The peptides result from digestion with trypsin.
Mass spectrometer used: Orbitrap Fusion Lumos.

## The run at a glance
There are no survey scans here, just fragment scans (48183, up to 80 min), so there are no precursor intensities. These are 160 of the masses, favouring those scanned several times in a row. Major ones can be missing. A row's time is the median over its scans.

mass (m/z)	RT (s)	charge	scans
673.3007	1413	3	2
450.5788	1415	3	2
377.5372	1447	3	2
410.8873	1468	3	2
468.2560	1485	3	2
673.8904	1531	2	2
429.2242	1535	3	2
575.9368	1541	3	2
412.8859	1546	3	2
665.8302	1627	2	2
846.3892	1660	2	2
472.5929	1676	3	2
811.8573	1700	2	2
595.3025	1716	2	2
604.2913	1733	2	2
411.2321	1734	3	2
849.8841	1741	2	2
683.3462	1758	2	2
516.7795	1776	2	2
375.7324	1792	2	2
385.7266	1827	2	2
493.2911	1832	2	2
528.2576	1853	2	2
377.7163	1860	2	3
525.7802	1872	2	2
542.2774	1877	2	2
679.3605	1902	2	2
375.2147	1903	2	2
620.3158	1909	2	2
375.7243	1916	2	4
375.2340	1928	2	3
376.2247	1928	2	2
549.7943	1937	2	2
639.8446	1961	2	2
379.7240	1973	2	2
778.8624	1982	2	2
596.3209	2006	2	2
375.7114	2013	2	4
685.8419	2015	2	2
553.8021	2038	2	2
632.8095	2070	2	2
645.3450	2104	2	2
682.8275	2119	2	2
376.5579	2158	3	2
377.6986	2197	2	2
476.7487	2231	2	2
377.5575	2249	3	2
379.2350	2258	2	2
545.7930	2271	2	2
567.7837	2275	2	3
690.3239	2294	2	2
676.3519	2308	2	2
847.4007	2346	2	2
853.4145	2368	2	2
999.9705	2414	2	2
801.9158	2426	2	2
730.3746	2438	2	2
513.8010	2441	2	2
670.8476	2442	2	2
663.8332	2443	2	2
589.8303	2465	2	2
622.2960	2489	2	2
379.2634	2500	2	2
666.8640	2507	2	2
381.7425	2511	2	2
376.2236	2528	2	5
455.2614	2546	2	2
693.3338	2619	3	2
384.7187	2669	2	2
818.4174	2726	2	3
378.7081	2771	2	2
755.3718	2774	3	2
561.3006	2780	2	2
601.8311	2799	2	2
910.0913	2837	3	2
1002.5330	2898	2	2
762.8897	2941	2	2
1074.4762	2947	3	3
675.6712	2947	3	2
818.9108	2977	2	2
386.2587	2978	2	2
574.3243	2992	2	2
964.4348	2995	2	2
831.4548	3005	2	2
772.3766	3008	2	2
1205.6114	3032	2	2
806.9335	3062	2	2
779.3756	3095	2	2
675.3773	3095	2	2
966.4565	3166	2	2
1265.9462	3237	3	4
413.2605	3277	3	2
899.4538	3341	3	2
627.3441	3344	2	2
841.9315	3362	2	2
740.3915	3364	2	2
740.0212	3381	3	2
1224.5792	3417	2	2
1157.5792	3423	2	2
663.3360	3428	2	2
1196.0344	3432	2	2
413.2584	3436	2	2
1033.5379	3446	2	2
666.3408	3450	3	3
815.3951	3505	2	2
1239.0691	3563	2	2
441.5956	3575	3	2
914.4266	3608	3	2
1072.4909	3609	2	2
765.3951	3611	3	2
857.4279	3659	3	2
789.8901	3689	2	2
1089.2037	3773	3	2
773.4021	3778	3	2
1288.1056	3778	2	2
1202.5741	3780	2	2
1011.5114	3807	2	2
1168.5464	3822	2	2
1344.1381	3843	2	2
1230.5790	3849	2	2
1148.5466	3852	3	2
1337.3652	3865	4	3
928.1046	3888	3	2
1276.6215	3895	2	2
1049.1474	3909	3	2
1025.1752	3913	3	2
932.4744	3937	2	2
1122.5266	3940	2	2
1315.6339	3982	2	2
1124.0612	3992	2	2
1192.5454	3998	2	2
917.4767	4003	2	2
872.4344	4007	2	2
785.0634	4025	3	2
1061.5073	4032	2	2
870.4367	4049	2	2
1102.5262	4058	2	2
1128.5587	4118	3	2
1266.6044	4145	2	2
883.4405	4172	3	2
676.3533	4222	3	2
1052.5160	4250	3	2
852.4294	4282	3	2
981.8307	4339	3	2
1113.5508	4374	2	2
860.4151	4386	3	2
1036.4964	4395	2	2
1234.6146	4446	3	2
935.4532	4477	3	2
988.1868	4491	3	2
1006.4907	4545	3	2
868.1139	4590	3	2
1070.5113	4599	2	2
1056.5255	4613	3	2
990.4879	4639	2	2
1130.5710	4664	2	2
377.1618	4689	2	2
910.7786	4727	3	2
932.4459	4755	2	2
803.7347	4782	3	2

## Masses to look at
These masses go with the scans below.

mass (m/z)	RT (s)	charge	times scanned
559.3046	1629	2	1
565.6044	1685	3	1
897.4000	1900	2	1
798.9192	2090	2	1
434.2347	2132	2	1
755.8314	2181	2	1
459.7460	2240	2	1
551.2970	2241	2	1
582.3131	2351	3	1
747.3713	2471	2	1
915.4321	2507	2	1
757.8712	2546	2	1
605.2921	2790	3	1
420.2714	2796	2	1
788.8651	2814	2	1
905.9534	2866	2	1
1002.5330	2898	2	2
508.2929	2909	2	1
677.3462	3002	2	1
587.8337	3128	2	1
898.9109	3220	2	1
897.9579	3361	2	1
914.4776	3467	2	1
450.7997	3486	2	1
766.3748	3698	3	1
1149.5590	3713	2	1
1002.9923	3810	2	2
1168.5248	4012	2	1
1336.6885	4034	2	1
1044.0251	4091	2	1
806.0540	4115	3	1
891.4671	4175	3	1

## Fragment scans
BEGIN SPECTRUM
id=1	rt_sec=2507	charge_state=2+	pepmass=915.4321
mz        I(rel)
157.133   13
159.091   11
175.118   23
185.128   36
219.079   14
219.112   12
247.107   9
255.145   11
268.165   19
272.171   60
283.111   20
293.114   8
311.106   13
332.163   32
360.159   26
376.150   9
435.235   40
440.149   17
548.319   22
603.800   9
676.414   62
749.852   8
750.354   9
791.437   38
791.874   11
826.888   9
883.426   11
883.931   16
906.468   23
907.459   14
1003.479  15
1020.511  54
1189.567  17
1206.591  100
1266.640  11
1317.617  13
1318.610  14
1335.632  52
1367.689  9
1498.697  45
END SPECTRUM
Annotation: y1 175.118; y2 272.171; y3 435.235; y4 548.319; y5 676.414; y6 791.437; y7 906.468; y8 1020.511; y9 1206.591; y9(2+) 603.800; y10 1335.632; y11 1498.697; y11(2+) 749.852; b2 185.128; b3 332.163; y2-17 255.145; y8-17 1003.479; y9-17 1189.567; y10-18 1317.617; y10-17 1318.610; b3-64 268.165; a2 157.133; precursor-64(2+) 883.426; int. AM(+15.99) 219.079; int. M(+15.99)Y-28 283.111; int. YE 293.114; int. M(+15.99)Y 311.106; int. M(+15.99)YE 440.149; Imm-W 159.091; y11(2+) isotope 750.354; precursor-64(2+) isotope 883.931
Sequence: LAM(+15.99)YEWNDDKLYPR (confident, 99%)

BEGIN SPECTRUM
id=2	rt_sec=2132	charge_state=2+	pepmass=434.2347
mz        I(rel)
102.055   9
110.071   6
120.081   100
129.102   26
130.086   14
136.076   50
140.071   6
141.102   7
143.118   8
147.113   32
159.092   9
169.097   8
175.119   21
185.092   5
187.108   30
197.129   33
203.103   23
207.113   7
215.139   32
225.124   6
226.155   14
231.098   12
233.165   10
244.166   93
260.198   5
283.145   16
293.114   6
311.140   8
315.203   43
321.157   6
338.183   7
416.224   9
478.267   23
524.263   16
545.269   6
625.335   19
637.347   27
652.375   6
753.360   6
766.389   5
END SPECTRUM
Annotation: y1 147.113; y2 244.166; y3 315.203; y4 478.267; y5 625.335; y1-18 129.102; y1-17 130.086; y2-18 226.155; b2-18 225.124; a1 102.055; a2 215.139; int. AP-28 141.102; int. AP 169.097; int. FY-28 283.145; int. FY 311.140; Imm-F 120.081; Imm-Y 136.076
Sequence: ELFYAPK (probable, 90%)

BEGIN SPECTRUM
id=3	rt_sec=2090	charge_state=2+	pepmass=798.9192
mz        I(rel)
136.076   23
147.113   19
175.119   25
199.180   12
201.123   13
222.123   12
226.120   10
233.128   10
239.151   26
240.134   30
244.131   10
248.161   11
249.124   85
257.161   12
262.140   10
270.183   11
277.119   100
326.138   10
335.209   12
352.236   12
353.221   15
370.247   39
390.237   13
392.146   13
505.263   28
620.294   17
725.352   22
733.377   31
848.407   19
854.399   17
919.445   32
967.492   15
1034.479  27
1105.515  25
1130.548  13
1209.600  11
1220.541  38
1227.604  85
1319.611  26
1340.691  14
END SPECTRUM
Annotation: y1 147.113; y2 248.161; y6 725.352; y7 854.399; y8 967.492; y9 1130.548; y10 1227.604; y11 1340.691; b2 257.161; b3 370.247; y10-18 1209.600; b2-18 239.151; b2-17 240.134; b3-18 352.236; b3-17 353.221; Imm-Y 136.076
Sequence: QKLPYIEYQGETK (confident, 99%)

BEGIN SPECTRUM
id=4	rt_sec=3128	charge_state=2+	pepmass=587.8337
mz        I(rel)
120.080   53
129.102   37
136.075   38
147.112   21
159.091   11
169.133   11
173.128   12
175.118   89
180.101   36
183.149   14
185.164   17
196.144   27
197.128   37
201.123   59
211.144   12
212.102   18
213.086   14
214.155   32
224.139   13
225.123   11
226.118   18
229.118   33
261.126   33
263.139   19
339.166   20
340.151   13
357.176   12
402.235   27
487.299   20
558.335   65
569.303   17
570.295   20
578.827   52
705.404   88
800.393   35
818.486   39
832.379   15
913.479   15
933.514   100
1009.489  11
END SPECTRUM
Annotation: y1 175.118; y4 487.299; y5 558.335; y6 705.404; y7 818.486; y8 933.514; b3 357.176; b2-18 224.139; b2-17 225.123; b3-18 339.166; b3-17 340.151; a2 214.155; precursor-18(2+) 578.827; int. LD-28 201.123; int. LD 229.118; Imm-F 120.080
Sequence: QLDLFANVVR (confident, 99%)

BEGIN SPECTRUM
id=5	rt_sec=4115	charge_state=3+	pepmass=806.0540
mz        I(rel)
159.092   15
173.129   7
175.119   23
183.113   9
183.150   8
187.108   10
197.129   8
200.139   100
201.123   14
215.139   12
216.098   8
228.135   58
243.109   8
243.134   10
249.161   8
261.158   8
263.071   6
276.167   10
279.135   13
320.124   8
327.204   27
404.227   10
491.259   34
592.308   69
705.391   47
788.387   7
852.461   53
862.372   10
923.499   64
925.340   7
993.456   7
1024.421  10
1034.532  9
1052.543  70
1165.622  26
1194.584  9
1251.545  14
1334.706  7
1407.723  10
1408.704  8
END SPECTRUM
Annotation: y1 175.119; y2 276.167; y3 404.227; y4 491.259; y5 592.308; y6 705.391; y7 852.461; y8 923.499; y9 1052.543; y10 1165.622; y12 1407.723; b2 228.135; b3 327.204; b8 862.372; b11 1251.545; y9-18 1034.532; y17-17(2+) 993.456; a2 200.139; int. VS 187.108; int. LT-18 197.129; int. LT 215.139; int. SQ 216.098; int. NQ 243.109; int. LE 243.134; int. DM(+15.99) 263.071
Sequence: NIVSADM(+15.99)DFNQLEAFLTSQTR (confident, 99%)

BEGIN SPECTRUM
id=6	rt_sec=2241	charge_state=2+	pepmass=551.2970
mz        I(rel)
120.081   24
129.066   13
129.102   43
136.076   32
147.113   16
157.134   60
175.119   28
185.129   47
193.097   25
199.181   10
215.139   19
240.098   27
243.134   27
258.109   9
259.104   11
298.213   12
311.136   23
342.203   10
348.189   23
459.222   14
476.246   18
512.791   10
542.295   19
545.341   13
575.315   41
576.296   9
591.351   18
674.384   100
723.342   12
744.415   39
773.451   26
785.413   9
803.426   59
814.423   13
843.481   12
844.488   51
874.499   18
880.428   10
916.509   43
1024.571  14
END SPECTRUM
Annotation: y1 175.119; y4 545.341; y5 674.384; y6 773.451; y7 844.488; b2 258.109; b2-18 240.098; b3-18 311.136; precursor-18(2+) 542.295
Sequence: QEAVEEKIR (probable, 90%)

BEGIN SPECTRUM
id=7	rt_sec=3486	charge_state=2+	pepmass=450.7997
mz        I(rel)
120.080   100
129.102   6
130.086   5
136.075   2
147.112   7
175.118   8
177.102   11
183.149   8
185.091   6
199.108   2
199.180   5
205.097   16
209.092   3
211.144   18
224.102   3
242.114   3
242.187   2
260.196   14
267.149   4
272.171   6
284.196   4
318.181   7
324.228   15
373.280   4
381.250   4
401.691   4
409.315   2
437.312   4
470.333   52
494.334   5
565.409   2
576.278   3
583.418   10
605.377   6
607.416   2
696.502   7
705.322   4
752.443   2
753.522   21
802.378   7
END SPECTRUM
Annotation: y1 147.112; y2 260.196; y3 373.280; y4 470.333; y5 583.418; y6 696.502; y7 753.522; b2 205.097; b3 318.181; y1-18 129.102; y1-17 130.086; y2-18 242.187; a2 177.102; int. LP-28 183.149; int. LP 211.144; int. GLL 284.196; int. LLP 324.228; int. GLLP 381.250; int. LLPL 437.312; Imm-F 120.080
Sequence: FGLLPLLK (confident, 99%)

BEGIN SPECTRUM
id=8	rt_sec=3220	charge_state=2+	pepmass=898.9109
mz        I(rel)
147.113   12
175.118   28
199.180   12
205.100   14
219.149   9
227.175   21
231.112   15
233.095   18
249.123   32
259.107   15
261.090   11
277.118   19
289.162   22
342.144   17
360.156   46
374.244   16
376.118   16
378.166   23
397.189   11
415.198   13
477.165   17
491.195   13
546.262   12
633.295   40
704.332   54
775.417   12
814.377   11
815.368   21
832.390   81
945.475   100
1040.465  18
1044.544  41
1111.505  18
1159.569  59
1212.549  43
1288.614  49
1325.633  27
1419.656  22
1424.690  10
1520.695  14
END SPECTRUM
Annotation: y1 175.118; y2 289.162; y4 546.262; y5 633.295; y6 704.332; y7 832.390; y8 945.475; y9 1044.544; y10 1159.569; b2 277.118; y7-18 814.377; y7-17 815.368; b2-18 259.107; a2 249.123
Sequence: EFNMDDVIQASQENR at M+1 (likely, 75%) / EFN(+0.98)MDDVIQASQENR (unlikely, 10%)

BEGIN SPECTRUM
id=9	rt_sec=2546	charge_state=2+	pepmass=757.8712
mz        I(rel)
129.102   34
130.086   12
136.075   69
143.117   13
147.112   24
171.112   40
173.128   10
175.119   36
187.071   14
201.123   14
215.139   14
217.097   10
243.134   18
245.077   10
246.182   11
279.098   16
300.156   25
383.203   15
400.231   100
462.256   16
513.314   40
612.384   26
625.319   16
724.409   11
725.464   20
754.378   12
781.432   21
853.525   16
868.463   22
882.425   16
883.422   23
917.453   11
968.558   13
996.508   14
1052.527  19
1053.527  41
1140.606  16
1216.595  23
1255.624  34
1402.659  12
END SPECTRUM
Annotation: y1 147.112; y2 246.182; y4 462.256; y5 625.319; y7 882.425; y9 1052.527; b2 171.112; b3 300.156; y1-18 129.102; y1-17 130.086; a2 143.117; Imm-Y 136.075
Sequence: LGEYGLEQYSEVK (confident, 99%)

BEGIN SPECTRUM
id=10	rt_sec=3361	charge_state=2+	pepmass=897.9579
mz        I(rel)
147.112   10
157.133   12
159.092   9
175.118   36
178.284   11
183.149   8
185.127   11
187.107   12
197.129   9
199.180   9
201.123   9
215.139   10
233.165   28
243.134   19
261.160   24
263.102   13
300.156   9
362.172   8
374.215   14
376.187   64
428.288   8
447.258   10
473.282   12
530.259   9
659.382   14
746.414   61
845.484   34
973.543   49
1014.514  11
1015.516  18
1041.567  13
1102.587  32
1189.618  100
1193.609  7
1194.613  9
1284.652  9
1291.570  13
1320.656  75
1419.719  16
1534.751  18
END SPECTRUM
Annotation: y1 175.118; y3 374.215; y4 473.282; y6 659.382; y7 746.414; y8 845.484; y9 973.543; y10 1102.587; y11 1189.618; y12 1320.656; y13 1419.719; y14 1534.751; b2 261.160; b3 376.187; a2 233.165; int. VS 187.107; int. FD 263.102; int. FDV 362.172
Sequence: LFDVMSEQVSSVVQAR (confident, 99%)

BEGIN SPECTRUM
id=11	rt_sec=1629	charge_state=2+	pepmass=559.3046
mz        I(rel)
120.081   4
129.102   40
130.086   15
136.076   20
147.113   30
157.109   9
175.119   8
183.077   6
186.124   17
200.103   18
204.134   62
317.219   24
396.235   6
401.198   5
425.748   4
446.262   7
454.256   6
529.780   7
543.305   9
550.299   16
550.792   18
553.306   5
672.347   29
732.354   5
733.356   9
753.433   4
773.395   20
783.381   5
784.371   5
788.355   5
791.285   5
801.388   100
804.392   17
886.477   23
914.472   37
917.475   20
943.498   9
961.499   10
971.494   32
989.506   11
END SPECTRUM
Annotation: nothing assigned
Sequence: no confident match

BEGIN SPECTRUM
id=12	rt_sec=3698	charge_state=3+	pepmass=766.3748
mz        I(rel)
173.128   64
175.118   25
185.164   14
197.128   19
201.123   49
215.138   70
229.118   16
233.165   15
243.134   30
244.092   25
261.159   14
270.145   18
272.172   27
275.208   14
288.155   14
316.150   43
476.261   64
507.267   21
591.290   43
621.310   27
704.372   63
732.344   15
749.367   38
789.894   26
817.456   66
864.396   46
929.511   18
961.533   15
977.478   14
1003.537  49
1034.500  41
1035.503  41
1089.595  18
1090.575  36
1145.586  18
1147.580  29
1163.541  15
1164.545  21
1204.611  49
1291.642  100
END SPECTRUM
Annotation: y1 175.118; y4 507.267; y5 621.310; y6 749.367; y7 864.396; y8 977.478; y9 1034.500; y10 1163.541; b2 201.123; b3 288.155; y6-17 732.344; b3-18 270.145; a2 173.128; int. SLD 316.150; y9 isotope 1035.503; y10 isotope 1164.545
Sequence: SLSLDIVDQYEGLN(+0.98)QNGQFR (confident, 99%)

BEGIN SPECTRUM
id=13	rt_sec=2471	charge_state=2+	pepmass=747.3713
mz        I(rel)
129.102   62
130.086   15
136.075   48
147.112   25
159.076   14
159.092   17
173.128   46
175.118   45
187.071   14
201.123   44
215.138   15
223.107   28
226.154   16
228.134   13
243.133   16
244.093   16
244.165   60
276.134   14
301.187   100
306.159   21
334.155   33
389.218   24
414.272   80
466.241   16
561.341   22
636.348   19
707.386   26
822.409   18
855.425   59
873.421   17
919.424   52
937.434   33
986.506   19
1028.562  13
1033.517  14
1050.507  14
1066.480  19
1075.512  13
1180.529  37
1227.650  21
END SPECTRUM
Annotation: y1 147.112; y2 244.165; y9 919.424; y11 1075.512; b2 201.123; y1-18 129.102; y1-17 130.086; y2-18 226.154; y9-64 855.425; a2 173.128; int. AGV 228.134; int. FAG 276.134; int. LFAG 389.218
Sequence: SLFAGVPTM(+15.99)GGN(+0.98)TPK (likely, 65%)

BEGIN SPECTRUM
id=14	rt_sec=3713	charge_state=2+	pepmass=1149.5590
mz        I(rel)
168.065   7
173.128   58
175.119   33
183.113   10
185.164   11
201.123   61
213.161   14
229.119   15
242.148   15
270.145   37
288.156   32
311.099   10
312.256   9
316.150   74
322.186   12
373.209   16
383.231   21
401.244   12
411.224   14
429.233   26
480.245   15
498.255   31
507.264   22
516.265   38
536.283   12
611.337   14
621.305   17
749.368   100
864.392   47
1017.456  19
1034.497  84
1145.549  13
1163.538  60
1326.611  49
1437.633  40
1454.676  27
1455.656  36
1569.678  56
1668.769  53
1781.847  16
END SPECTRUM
Annotation: y1 175.119; y2 322.186; y4 507.264; y5 621.305; y6 749.368; y7 864.392; y9 1034.497; y10 1163.538; y11 1326.611; y12 1454.676; y13 1569.678; y14 1668.769; y15 1781.847; b2 201.123; b3 288.156; b4 401.244; b5 516.265; y9-17 1017.456; y10-18 1145.549; y12-17 1437.633; b2-18 183.113; b3-18 270.145; b4-18 383.231; b5-18 498.255; b6-18 611.337; a2 173.128; int. IV-28 185.164; int. IV 213.161; int. LD 229.119; int. SLD 316.150; int. LSLD 429.233
Sequence: SLSLDIVDQYEGLN(+0.98)QNGQFR at M+1 (probable, 90%)

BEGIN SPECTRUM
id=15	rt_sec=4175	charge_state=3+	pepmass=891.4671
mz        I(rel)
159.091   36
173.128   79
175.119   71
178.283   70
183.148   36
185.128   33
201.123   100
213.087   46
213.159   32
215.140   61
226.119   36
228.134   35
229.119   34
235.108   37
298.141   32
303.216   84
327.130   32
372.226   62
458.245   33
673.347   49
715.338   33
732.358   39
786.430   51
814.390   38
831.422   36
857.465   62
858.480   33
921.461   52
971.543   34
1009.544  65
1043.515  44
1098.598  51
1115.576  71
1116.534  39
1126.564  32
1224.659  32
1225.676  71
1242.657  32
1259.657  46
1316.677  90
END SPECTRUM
Annotation: y4 372.226; y7 673.347; y8 786.430; y9 857.465; y12 1098.598; y14 1242.657; b7 732.358; y2-17 201.123; y14-18 1224.659; int. GPA 226.119
Sequence: VGE(+14.02)AAE(+14.02)FTVNALEAGSGALALSVDGPAK (unlikely, 20%) / VGEAAE(+14.02)FTVNALE(+14.02)AGSGALALSVDGPAK (unlikely, 10%) / VGE(+14.02)AAEFTVNALE(+14.02)AGSGALALSVDGPAK (unlikely, 10%)

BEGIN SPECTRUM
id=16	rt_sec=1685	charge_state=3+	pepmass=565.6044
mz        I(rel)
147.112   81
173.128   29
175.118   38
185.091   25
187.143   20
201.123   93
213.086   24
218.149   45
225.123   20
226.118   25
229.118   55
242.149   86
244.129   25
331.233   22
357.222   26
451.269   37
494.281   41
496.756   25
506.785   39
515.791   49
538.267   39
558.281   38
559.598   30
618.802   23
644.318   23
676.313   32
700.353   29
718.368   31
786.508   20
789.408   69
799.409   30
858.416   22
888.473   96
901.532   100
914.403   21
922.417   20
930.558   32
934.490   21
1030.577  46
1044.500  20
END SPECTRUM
Annotation: y1 175.118; y4 558.281; y7 922.417; y9(2+) 618.802; y10(2+) 676.313; y3-64 357.222; y4-64 494.281; y7-64 858.416; y8-64 1044.500; y10-64(2+) 644.318; b2-18 213.086; precursor-18(3+) 559.598
Sequence: ETIDKWNSYHM(+15.99)VR (probable, 90%)

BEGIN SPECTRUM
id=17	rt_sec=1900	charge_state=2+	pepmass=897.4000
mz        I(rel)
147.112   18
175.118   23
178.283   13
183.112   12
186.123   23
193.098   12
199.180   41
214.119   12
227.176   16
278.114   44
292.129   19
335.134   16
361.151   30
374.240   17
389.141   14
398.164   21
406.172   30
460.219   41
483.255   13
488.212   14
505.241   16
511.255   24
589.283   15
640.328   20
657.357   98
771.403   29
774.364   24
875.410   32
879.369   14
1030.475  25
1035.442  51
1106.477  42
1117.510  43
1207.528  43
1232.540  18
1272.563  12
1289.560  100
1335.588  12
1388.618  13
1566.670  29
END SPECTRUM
Annotation: y1 147.112; y3 374.240; y6 657.357; y7 771.403; y10 1030.475; y11 1117.510; y12 1232.540; y13 1289.560; y14 1388.618; b3 292.129; b4 406.172; b5 505.241; y6-17 640.328; b4-17 389.141; b5-17 488.212; int. NV-28 186.123; int. NV 214.119; int. YN 278.114; int. GYN 335.134; int. NPGE 398.164; int. PGENI 511.255
Sequence: AGYNVGDSGSN(+0.98)NPGENIK (probable, 90%) / AGYNVGDSGSNN(+0.98)PGENIK (unlikely, 5%)

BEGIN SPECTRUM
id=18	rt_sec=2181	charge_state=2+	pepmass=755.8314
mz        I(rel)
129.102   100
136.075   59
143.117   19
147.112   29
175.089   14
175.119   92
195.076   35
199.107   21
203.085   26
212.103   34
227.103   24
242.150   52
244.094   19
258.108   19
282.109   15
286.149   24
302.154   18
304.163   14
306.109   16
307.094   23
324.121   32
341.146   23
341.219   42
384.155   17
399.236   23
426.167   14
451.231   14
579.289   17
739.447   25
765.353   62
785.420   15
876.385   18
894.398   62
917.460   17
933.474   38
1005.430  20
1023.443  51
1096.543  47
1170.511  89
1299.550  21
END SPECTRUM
Annotation: y1 175.119; y2 304.163; y3 451.231; y4 579.289; y6 765.353; y7 894.398; y8 1023.443; y9 1170.511; y10 1299.550; b2 212.103; b3 341.146; y2-18 286.149; y7-18 876.385; y8-18 1005.430; b2-17 195.076; b3-17 324.121; int. PE-28 199.107; int. PE 227.103; int. EQ 258.108
Sequence: NPEFEEGEQFER (probable, 90%)

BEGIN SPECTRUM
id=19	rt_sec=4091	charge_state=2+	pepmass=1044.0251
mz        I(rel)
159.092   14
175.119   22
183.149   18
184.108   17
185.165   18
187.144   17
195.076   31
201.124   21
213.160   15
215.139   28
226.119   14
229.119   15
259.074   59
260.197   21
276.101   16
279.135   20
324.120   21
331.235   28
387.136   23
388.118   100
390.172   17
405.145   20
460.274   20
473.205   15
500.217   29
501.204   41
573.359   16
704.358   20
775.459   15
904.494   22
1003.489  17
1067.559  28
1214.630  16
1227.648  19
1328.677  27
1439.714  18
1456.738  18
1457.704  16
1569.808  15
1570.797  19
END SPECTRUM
Annotation: y2 260.197; y3 331.235; y4 460.274; y5 573.359; y7 775.459; y8 904.494; y9 1067.559; y10 1214.630; y11 1328.677; y12 1456.738; y13 1569.808; b2 276.101; b3 405.145; y12-17 1439.714; b2-17 259.074; b3-18 387.136; b3-17 388.118; b4-18 500.217; b4-17 501.204; int. TL-28 187.144; int. TL 215.139; int. M(+15.99)EL 390.172
Sequence: QM(+15.99)ELLQNFYETTLEALK (confident, 99%)

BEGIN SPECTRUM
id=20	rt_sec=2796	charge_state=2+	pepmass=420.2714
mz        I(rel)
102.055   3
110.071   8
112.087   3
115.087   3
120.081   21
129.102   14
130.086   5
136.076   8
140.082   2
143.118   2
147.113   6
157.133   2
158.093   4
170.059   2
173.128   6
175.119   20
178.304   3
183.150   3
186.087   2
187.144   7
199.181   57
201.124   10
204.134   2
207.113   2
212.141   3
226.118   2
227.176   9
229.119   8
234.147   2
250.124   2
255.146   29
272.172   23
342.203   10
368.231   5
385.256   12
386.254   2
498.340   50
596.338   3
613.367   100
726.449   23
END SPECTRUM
Annotation: y1 175.119; y2 272.172; y3 385.256; y4 498.340; y5 613.367; y6 726.449; b2 227.176; b3 342.203; y1-17 158.093; y2-17 255.146; y3-17 368.231; y5-17 596.338; a2 199.181; int. LD-28 201.124; int. LD 229.119; Imm-R-17 112.087
Sequence: LLDILPR (probable, 85%)

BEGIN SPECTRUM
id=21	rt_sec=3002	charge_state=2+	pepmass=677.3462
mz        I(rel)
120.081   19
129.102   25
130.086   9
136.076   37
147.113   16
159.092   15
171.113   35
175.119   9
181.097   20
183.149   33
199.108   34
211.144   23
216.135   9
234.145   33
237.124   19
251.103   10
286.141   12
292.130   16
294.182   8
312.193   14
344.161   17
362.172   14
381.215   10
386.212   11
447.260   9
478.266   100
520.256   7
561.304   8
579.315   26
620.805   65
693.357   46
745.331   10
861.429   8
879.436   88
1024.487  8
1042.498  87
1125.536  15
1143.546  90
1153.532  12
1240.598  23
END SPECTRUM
Annotation: y1 147.113; y2 234.145; y3 381.215; y4 478.266; y5 579.315; y6 693.357; y7 879.436; y8 1042.498; y9 1143.546; y10 1240.598; y10(2+) 620.805; b2 211.144; b3 312.193; y1-18 129.102; y1-17 130.086; y2-18 216.135; y5-18 561.304; y7-18 861.429; y8-18 1024.487; y9-18 1125.536; b3-18 294.182; a2 183.149; int. PT-28 171.113; int. PT-18 181.097; int. PT 199.108; int. PTY-18 344.161; int. PTY 362.172; Imm-F 120.081; Imm-Y 136.076; Imm-W 159.092
Sequence: LPTYWNTPFSK (confident, 99%)

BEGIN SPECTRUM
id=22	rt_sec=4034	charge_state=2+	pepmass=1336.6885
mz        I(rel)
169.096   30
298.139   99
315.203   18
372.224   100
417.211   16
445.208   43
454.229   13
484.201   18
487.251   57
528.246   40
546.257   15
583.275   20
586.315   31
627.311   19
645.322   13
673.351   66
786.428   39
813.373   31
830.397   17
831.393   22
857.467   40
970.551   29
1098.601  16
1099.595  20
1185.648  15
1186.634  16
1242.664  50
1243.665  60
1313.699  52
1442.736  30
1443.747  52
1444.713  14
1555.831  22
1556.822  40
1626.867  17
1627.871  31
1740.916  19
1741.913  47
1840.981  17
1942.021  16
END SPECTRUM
Annotation: y3 315.203; y4 372.224; y5 487.251; y6 586.315; y7 673.351; y8 786.428; y9 857.467; y10 970.551; y12 1098.601; y13 1185.648; y14 1242.664; y15 1313.699; y16 1442.736; y17 1555.831; y18 1626.867; y19 1740.916; int. PA 169.096; y12 isotope 1099.595; y14 isotope 1243.665; y17 isotope 1556.822; y18 isotope 1627.871
Sequence: VGE(+14.02)AAE(+14.02)FTVNALEAGSGALALSVDGPAK (likely, 80%)

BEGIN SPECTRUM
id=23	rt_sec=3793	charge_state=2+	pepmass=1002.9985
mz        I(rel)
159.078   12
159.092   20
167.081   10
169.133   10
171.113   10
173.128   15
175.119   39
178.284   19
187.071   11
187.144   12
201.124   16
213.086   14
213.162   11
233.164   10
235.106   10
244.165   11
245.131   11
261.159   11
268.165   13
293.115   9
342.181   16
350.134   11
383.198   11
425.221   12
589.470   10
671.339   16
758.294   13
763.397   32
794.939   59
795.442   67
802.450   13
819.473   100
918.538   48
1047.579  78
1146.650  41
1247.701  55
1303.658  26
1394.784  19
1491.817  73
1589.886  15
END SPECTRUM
Annotation: y1 175.119; y7 819.473; y8 918.538; y9 1047.579; y10 1146.650; y11 1247.701; y13 1491.817; y14(2+) 794.939; b2 187.071; b7 758.294; y7-17 802.450; a2 159.078; int. LG 171.113; int. TV-28 173.128; int. TV 201.124; int. DP 213.086; int. PLG 268.165; int. PPF 342.181; int. PPFTVE 671.339; y14(2+) isotope 795.442
Sequence: ADDDPPFTVEVPLGTIYR (confident, 99%)

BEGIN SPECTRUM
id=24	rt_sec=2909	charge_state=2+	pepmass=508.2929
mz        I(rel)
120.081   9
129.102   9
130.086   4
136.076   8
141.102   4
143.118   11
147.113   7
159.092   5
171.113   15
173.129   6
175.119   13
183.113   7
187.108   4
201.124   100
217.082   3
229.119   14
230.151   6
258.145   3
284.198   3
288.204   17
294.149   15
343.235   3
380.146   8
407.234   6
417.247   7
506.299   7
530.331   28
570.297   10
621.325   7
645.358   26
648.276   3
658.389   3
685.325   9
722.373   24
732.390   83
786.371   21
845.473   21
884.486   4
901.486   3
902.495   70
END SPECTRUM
Annotation: y1 175.119; y2 288.204; y3 417.247; y4 530.331; y5 645.358; y6 732.390; y7 845.473; y8 902.495; b2 171.113; b3 284.198; y8-18 884.486; a2 143.118; int. LS-28 173.129; int. LS-18 183.113; int. LS 201.124; int. N(+0.98)I 229.119; int. GLS 258.145
Sequence: LGLSN(+0.98)IELR (confident, 99%)

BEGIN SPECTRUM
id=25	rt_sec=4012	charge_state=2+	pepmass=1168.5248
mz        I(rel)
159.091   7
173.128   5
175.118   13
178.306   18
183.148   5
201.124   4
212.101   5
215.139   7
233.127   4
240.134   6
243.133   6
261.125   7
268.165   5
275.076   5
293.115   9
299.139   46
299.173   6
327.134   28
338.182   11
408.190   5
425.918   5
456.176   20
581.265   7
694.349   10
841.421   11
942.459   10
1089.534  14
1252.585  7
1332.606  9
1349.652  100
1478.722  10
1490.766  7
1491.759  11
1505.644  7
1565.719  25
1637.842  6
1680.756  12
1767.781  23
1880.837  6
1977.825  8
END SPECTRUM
Annotation: y1 175.118; y2 338.182; y4 581.265; y5 694.349; y6 841.421; y7 942.459; y8 1089.534; y9 1252.585; y10 1349.652; y12 1565.719; y15 1880.837; b2 327.134; b3 456.176; y10-17 1332.606; a2 299.139; int. PY-28 233.127; int. PY 261.125; int. YE 293.115; int. PYF 408.190
Sequence: YYEVSESEPYFTFLNEYR (confident, 99%)

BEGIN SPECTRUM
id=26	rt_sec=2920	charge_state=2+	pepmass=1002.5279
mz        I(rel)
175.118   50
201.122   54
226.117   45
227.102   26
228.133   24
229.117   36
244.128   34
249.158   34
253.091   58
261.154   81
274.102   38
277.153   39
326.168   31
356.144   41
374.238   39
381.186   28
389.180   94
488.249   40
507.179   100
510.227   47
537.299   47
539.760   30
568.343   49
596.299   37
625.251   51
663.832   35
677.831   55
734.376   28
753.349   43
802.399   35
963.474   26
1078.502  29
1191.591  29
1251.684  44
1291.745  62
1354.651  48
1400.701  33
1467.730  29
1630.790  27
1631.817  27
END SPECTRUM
Annotation: y2 261.154; y3 374.238; y4 537.299; y10 1251.684; b3 274.102; b5 510.227; b6 625.251; b7 753.349; b9 963.474; b10 1078.502; b10(2+) 539.760; b11 1191.591; b11(2+) 596.299; b12 1354.651; b12(2+) 677.831; b13 1467.730; b13(2+) 734.376; b14 1630.790; y2-17 244.128; int. TV 201.122; int. LN 228.133; int. LD 229.117; int. IY-28 249.158; int. HD 253.091; int. IY 277.153; int. PLD 326.168; int. HDK 381.186
Sequence: DGTVHDKPLDIYLYLNK (confident, 99%)

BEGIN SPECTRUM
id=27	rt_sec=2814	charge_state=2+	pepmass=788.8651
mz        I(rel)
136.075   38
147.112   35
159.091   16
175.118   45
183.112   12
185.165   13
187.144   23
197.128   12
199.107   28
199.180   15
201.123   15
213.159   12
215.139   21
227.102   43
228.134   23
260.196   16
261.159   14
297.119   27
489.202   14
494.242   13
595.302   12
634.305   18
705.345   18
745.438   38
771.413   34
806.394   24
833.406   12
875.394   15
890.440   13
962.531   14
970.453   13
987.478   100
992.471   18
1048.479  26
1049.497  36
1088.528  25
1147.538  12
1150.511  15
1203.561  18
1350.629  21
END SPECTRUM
Annotation: y1 175.118; y4 595.302; y6 833.406; y7 890.440; y8 987.478; y8(2+) 494.242; y9 1088.528; y10 1203.561; y11 1350.629; b2 227.102; b4 489.202; y8-17 970.453; a2 199.107; Imm-W 159.091
Sequence: PEFDTPGHTFSWR (confident, 99%)

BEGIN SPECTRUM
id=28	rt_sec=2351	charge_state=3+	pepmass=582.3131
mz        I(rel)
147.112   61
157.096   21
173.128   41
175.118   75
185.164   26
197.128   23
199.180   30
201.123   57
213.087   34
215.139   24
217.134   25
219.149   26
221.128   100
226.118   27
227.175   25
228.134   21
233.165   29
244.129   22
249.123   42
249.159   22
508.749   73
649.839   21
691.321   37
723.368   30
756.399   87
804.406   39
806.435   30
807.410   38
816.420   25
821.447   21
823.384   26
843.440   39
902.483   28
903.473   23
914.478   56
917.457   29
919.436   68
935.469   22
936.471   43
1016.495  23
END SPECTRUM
Annotation: y1 175.118; y7 756.399; y12(2+) 649.839; y13(2+) 723.368; y15(2+) 816.420; b2 201.123; y15-18(2+) 807.410; a2 173.128
Sequence: LSVFAEVDKPVSPSNR (probable, 90%)

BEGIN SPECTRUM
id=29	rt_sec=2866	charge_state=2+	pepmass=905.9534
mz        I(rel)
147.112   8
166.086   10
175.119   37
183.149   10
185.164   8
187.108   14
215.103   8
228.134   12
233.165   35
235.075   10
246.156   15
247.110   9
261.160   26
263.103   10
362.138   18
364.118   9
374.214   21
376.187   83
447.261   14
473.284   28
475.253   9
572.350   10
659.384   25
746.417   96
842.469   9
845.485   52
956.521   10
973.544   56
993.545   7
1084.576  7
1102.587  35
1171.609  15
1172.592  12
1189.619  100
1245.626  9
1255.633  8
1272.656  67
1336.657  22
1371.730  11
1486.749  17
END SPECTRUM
Relative to scan 10, this peptide measures about 15.99 Da heavier. The peaks in common include scan 10's y3, y4, y6, y7, y8, y9, y10 and y11. Moved by the same mass: scan 10's y12 to 1336.657.
Annotation: y1 175.119; y2 246.156; y3 374.214; y4 473.284; y5 572.350; y6 659.384; y7 746.417; y8 845.485; y9 973.544; y10 1102.587; y11 1189.619; y12 1336.657; b2 261.160; b3 376.187; b4 475.253; y9-17 956.521; y10-18 1084.576; y11-18 1171.609; y11-17 1172.592; y12-64 1272.656; y13-64 1371.730; y14-64 1486.749; a2 233.165; a4 447.261; int. VS 187.108; int. DV 215.103; int. QV 228.134; int. M(+15.99)S 235.075; int. VM(+15.99) 247.110; int. FD 263.103; int. DVM(+15.99) 362.138; int. M(+15.99)SE 364.118
Sequence: LFDVM(+15.99)SEQVSSVVQAR (confident, 99%)

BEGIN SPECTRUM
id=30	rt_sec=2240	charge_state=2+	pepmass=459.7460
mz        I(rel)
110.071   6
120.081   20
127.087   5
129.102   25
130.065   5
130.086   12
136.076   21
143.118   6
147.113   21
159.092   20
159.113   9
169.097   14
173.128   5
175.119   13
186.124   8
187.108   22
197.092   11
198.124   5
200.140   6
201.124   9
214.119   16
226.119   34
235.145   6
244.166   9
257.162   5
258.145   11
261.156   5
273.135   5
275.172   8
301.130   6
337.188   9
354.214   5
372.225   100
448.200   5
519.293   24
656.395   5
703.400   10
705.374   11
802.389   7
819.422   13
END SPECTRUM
Annotation: y1 147.113; y2 275.172; y3 372.225; y4 519.293; y5 705.374; y6 819.422; b2 214.119; y1-18 129.102; y1-17 130.086; y2-18 257.162; y2-17 258.145; y3-18 354.214; y6-17 802.389; b2-17 197.092; a2 186.124; int. PQ-28 198.124; int. PQ 226.119; int. NW-28 273.135; int. NW 301.130; int. NWF 448.200; Imm-F 120.081; Imm-W 159.092
Sequence: VNWFPQK (confident, 99%)

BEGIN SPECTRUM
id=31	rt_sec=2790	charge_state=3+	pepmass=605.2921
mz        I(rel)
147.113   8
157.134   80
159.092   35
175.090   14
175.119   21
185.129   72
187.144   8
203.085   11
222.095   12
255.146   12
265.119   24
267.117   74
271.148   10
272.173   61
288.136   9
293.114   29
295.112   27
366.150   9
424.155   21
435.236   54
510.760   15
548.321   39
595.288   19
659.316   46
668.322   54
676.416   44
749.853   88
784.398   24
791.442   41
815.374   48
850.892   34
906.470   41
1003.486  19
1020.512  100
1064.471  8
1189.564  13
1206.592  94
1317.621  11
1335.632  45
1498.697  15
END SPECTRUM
Relative to scan 1, this peptide measures about 16.00 Da lighter. Recurring here: that scan's y5, y6, y7, y8, y9, y10, y11 and y11(2+).
Annotation: y1 175.119; y2 272.173; y3 435.236; y4 548.321; y5 676.416; y6 791.442; y7 906.470; y8 1020.512; y8(2+) 510.760; y9 1206.592; y10 1335.632; y10(2+) 668.322; y11 1498.697; y11(2+) 749.853; y12(2+) 815.374; y13(2+) 850.892; b2 185.129; y2-17 255.146; y8-17 1003.486; y9-17 1189.564; y9-17(2+) 595.288; y10-18 1317.621; y10-18(2+) 659.316; a2 157.134; int. AM-28 175.090; int. AM 203.085; int. YE-28 265.119; int. MY-28 267.117; int. YE 293.114; int. MY 295.112; int. AMY 366.150; int. MYE 424.155; Imm-W 159.092
Sequence: LAMYEWNDDKLYPR (confident, 99%)

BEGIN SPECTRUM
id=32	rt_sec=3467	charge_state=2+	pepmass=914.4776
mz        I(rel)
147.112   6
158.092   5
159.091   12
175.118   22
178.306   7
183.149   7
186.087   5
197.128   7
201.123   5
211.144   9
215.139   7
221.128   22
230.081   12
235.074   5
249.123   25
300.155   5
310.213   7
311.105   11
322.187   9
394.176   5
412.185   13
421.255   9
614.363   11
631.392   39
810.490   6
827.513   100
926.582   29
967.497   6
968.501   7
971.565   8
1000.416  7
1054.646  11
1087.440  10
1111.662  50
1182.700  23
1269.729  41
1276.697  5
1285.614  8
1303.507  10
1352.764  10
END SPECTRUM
Annotation: nothing assigned
Sequence: unidentified

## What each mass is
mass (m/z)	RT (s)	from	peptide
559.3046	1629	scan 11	unlabelled
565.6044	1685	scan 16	ETIDKWNSYHM(+15.99)VR
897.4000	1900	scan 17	AGYNVGDSGSN(+0.98)NPGENIK (site uncertain)
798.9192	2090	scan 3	QKLPYIEYQGETK
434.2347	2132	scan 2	ELFYAPK
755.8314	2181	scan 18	NPEFEEGEQFER
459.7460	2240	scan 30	VNWFPQK
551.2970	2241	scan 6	QEAVEEKIR
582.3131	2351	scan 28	LSVFAEVDKPVSPSNR
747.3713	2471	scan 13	SLFAGVPTM(+15.99)GGN(+0.98)TPK (uncertain)
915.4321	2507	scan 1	LAM(+15.99)YEWNDDKLYPR
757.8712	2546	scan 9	LGEYGLEQYSEVK
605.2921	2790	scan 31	LAMYEWNDDKLYPR
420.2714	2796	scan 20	LLDILPR
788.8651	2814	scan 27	PEFDTPGHTFSWR
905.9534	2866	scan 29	LFDVM(+15.99)SEQVSSVVQAR
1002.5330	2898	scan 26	DGTVHDKPLDIYLYLNK
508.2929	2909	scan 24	LGLSN(+0.98)IELR
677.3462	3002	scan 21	LPTYWNTPFSK
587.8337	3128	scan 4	QLDLFANVVR
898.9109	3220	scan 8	EFNMDDVIQASQENR at M+1 (uncertain)
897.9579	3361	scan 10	LFDVMSEQVSSVVQAR
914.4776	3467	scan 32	unlabelled
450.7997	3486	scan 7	FGLLPLLK
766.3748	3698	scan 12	SLSLDIVDQYEGLN(+0.98)QNGQFR
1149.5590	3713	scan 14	SLSLDIVDQYEGLN(+0.98)QNGQFR at M+1
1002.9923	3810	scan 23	ADDDPPFTVEVPLGTIYR
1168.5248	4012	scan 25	YYEVSESEPYFTFLNEYR
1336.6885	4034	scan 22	VGE(+14.02)AAE(+14.02)FTVNALEAGSGALALSVDGPAK (uncertain)
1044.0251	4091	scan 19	QM(+15.99)ELLQNFYETTLEALK
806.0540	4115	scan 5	NIVSADM(+15.99)DFNQLEAFLTSQTR
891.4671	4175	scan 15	VGE(+14.02)AAE(+14.02)FTVNALEAGSGALALSVDGPAK (only a guess)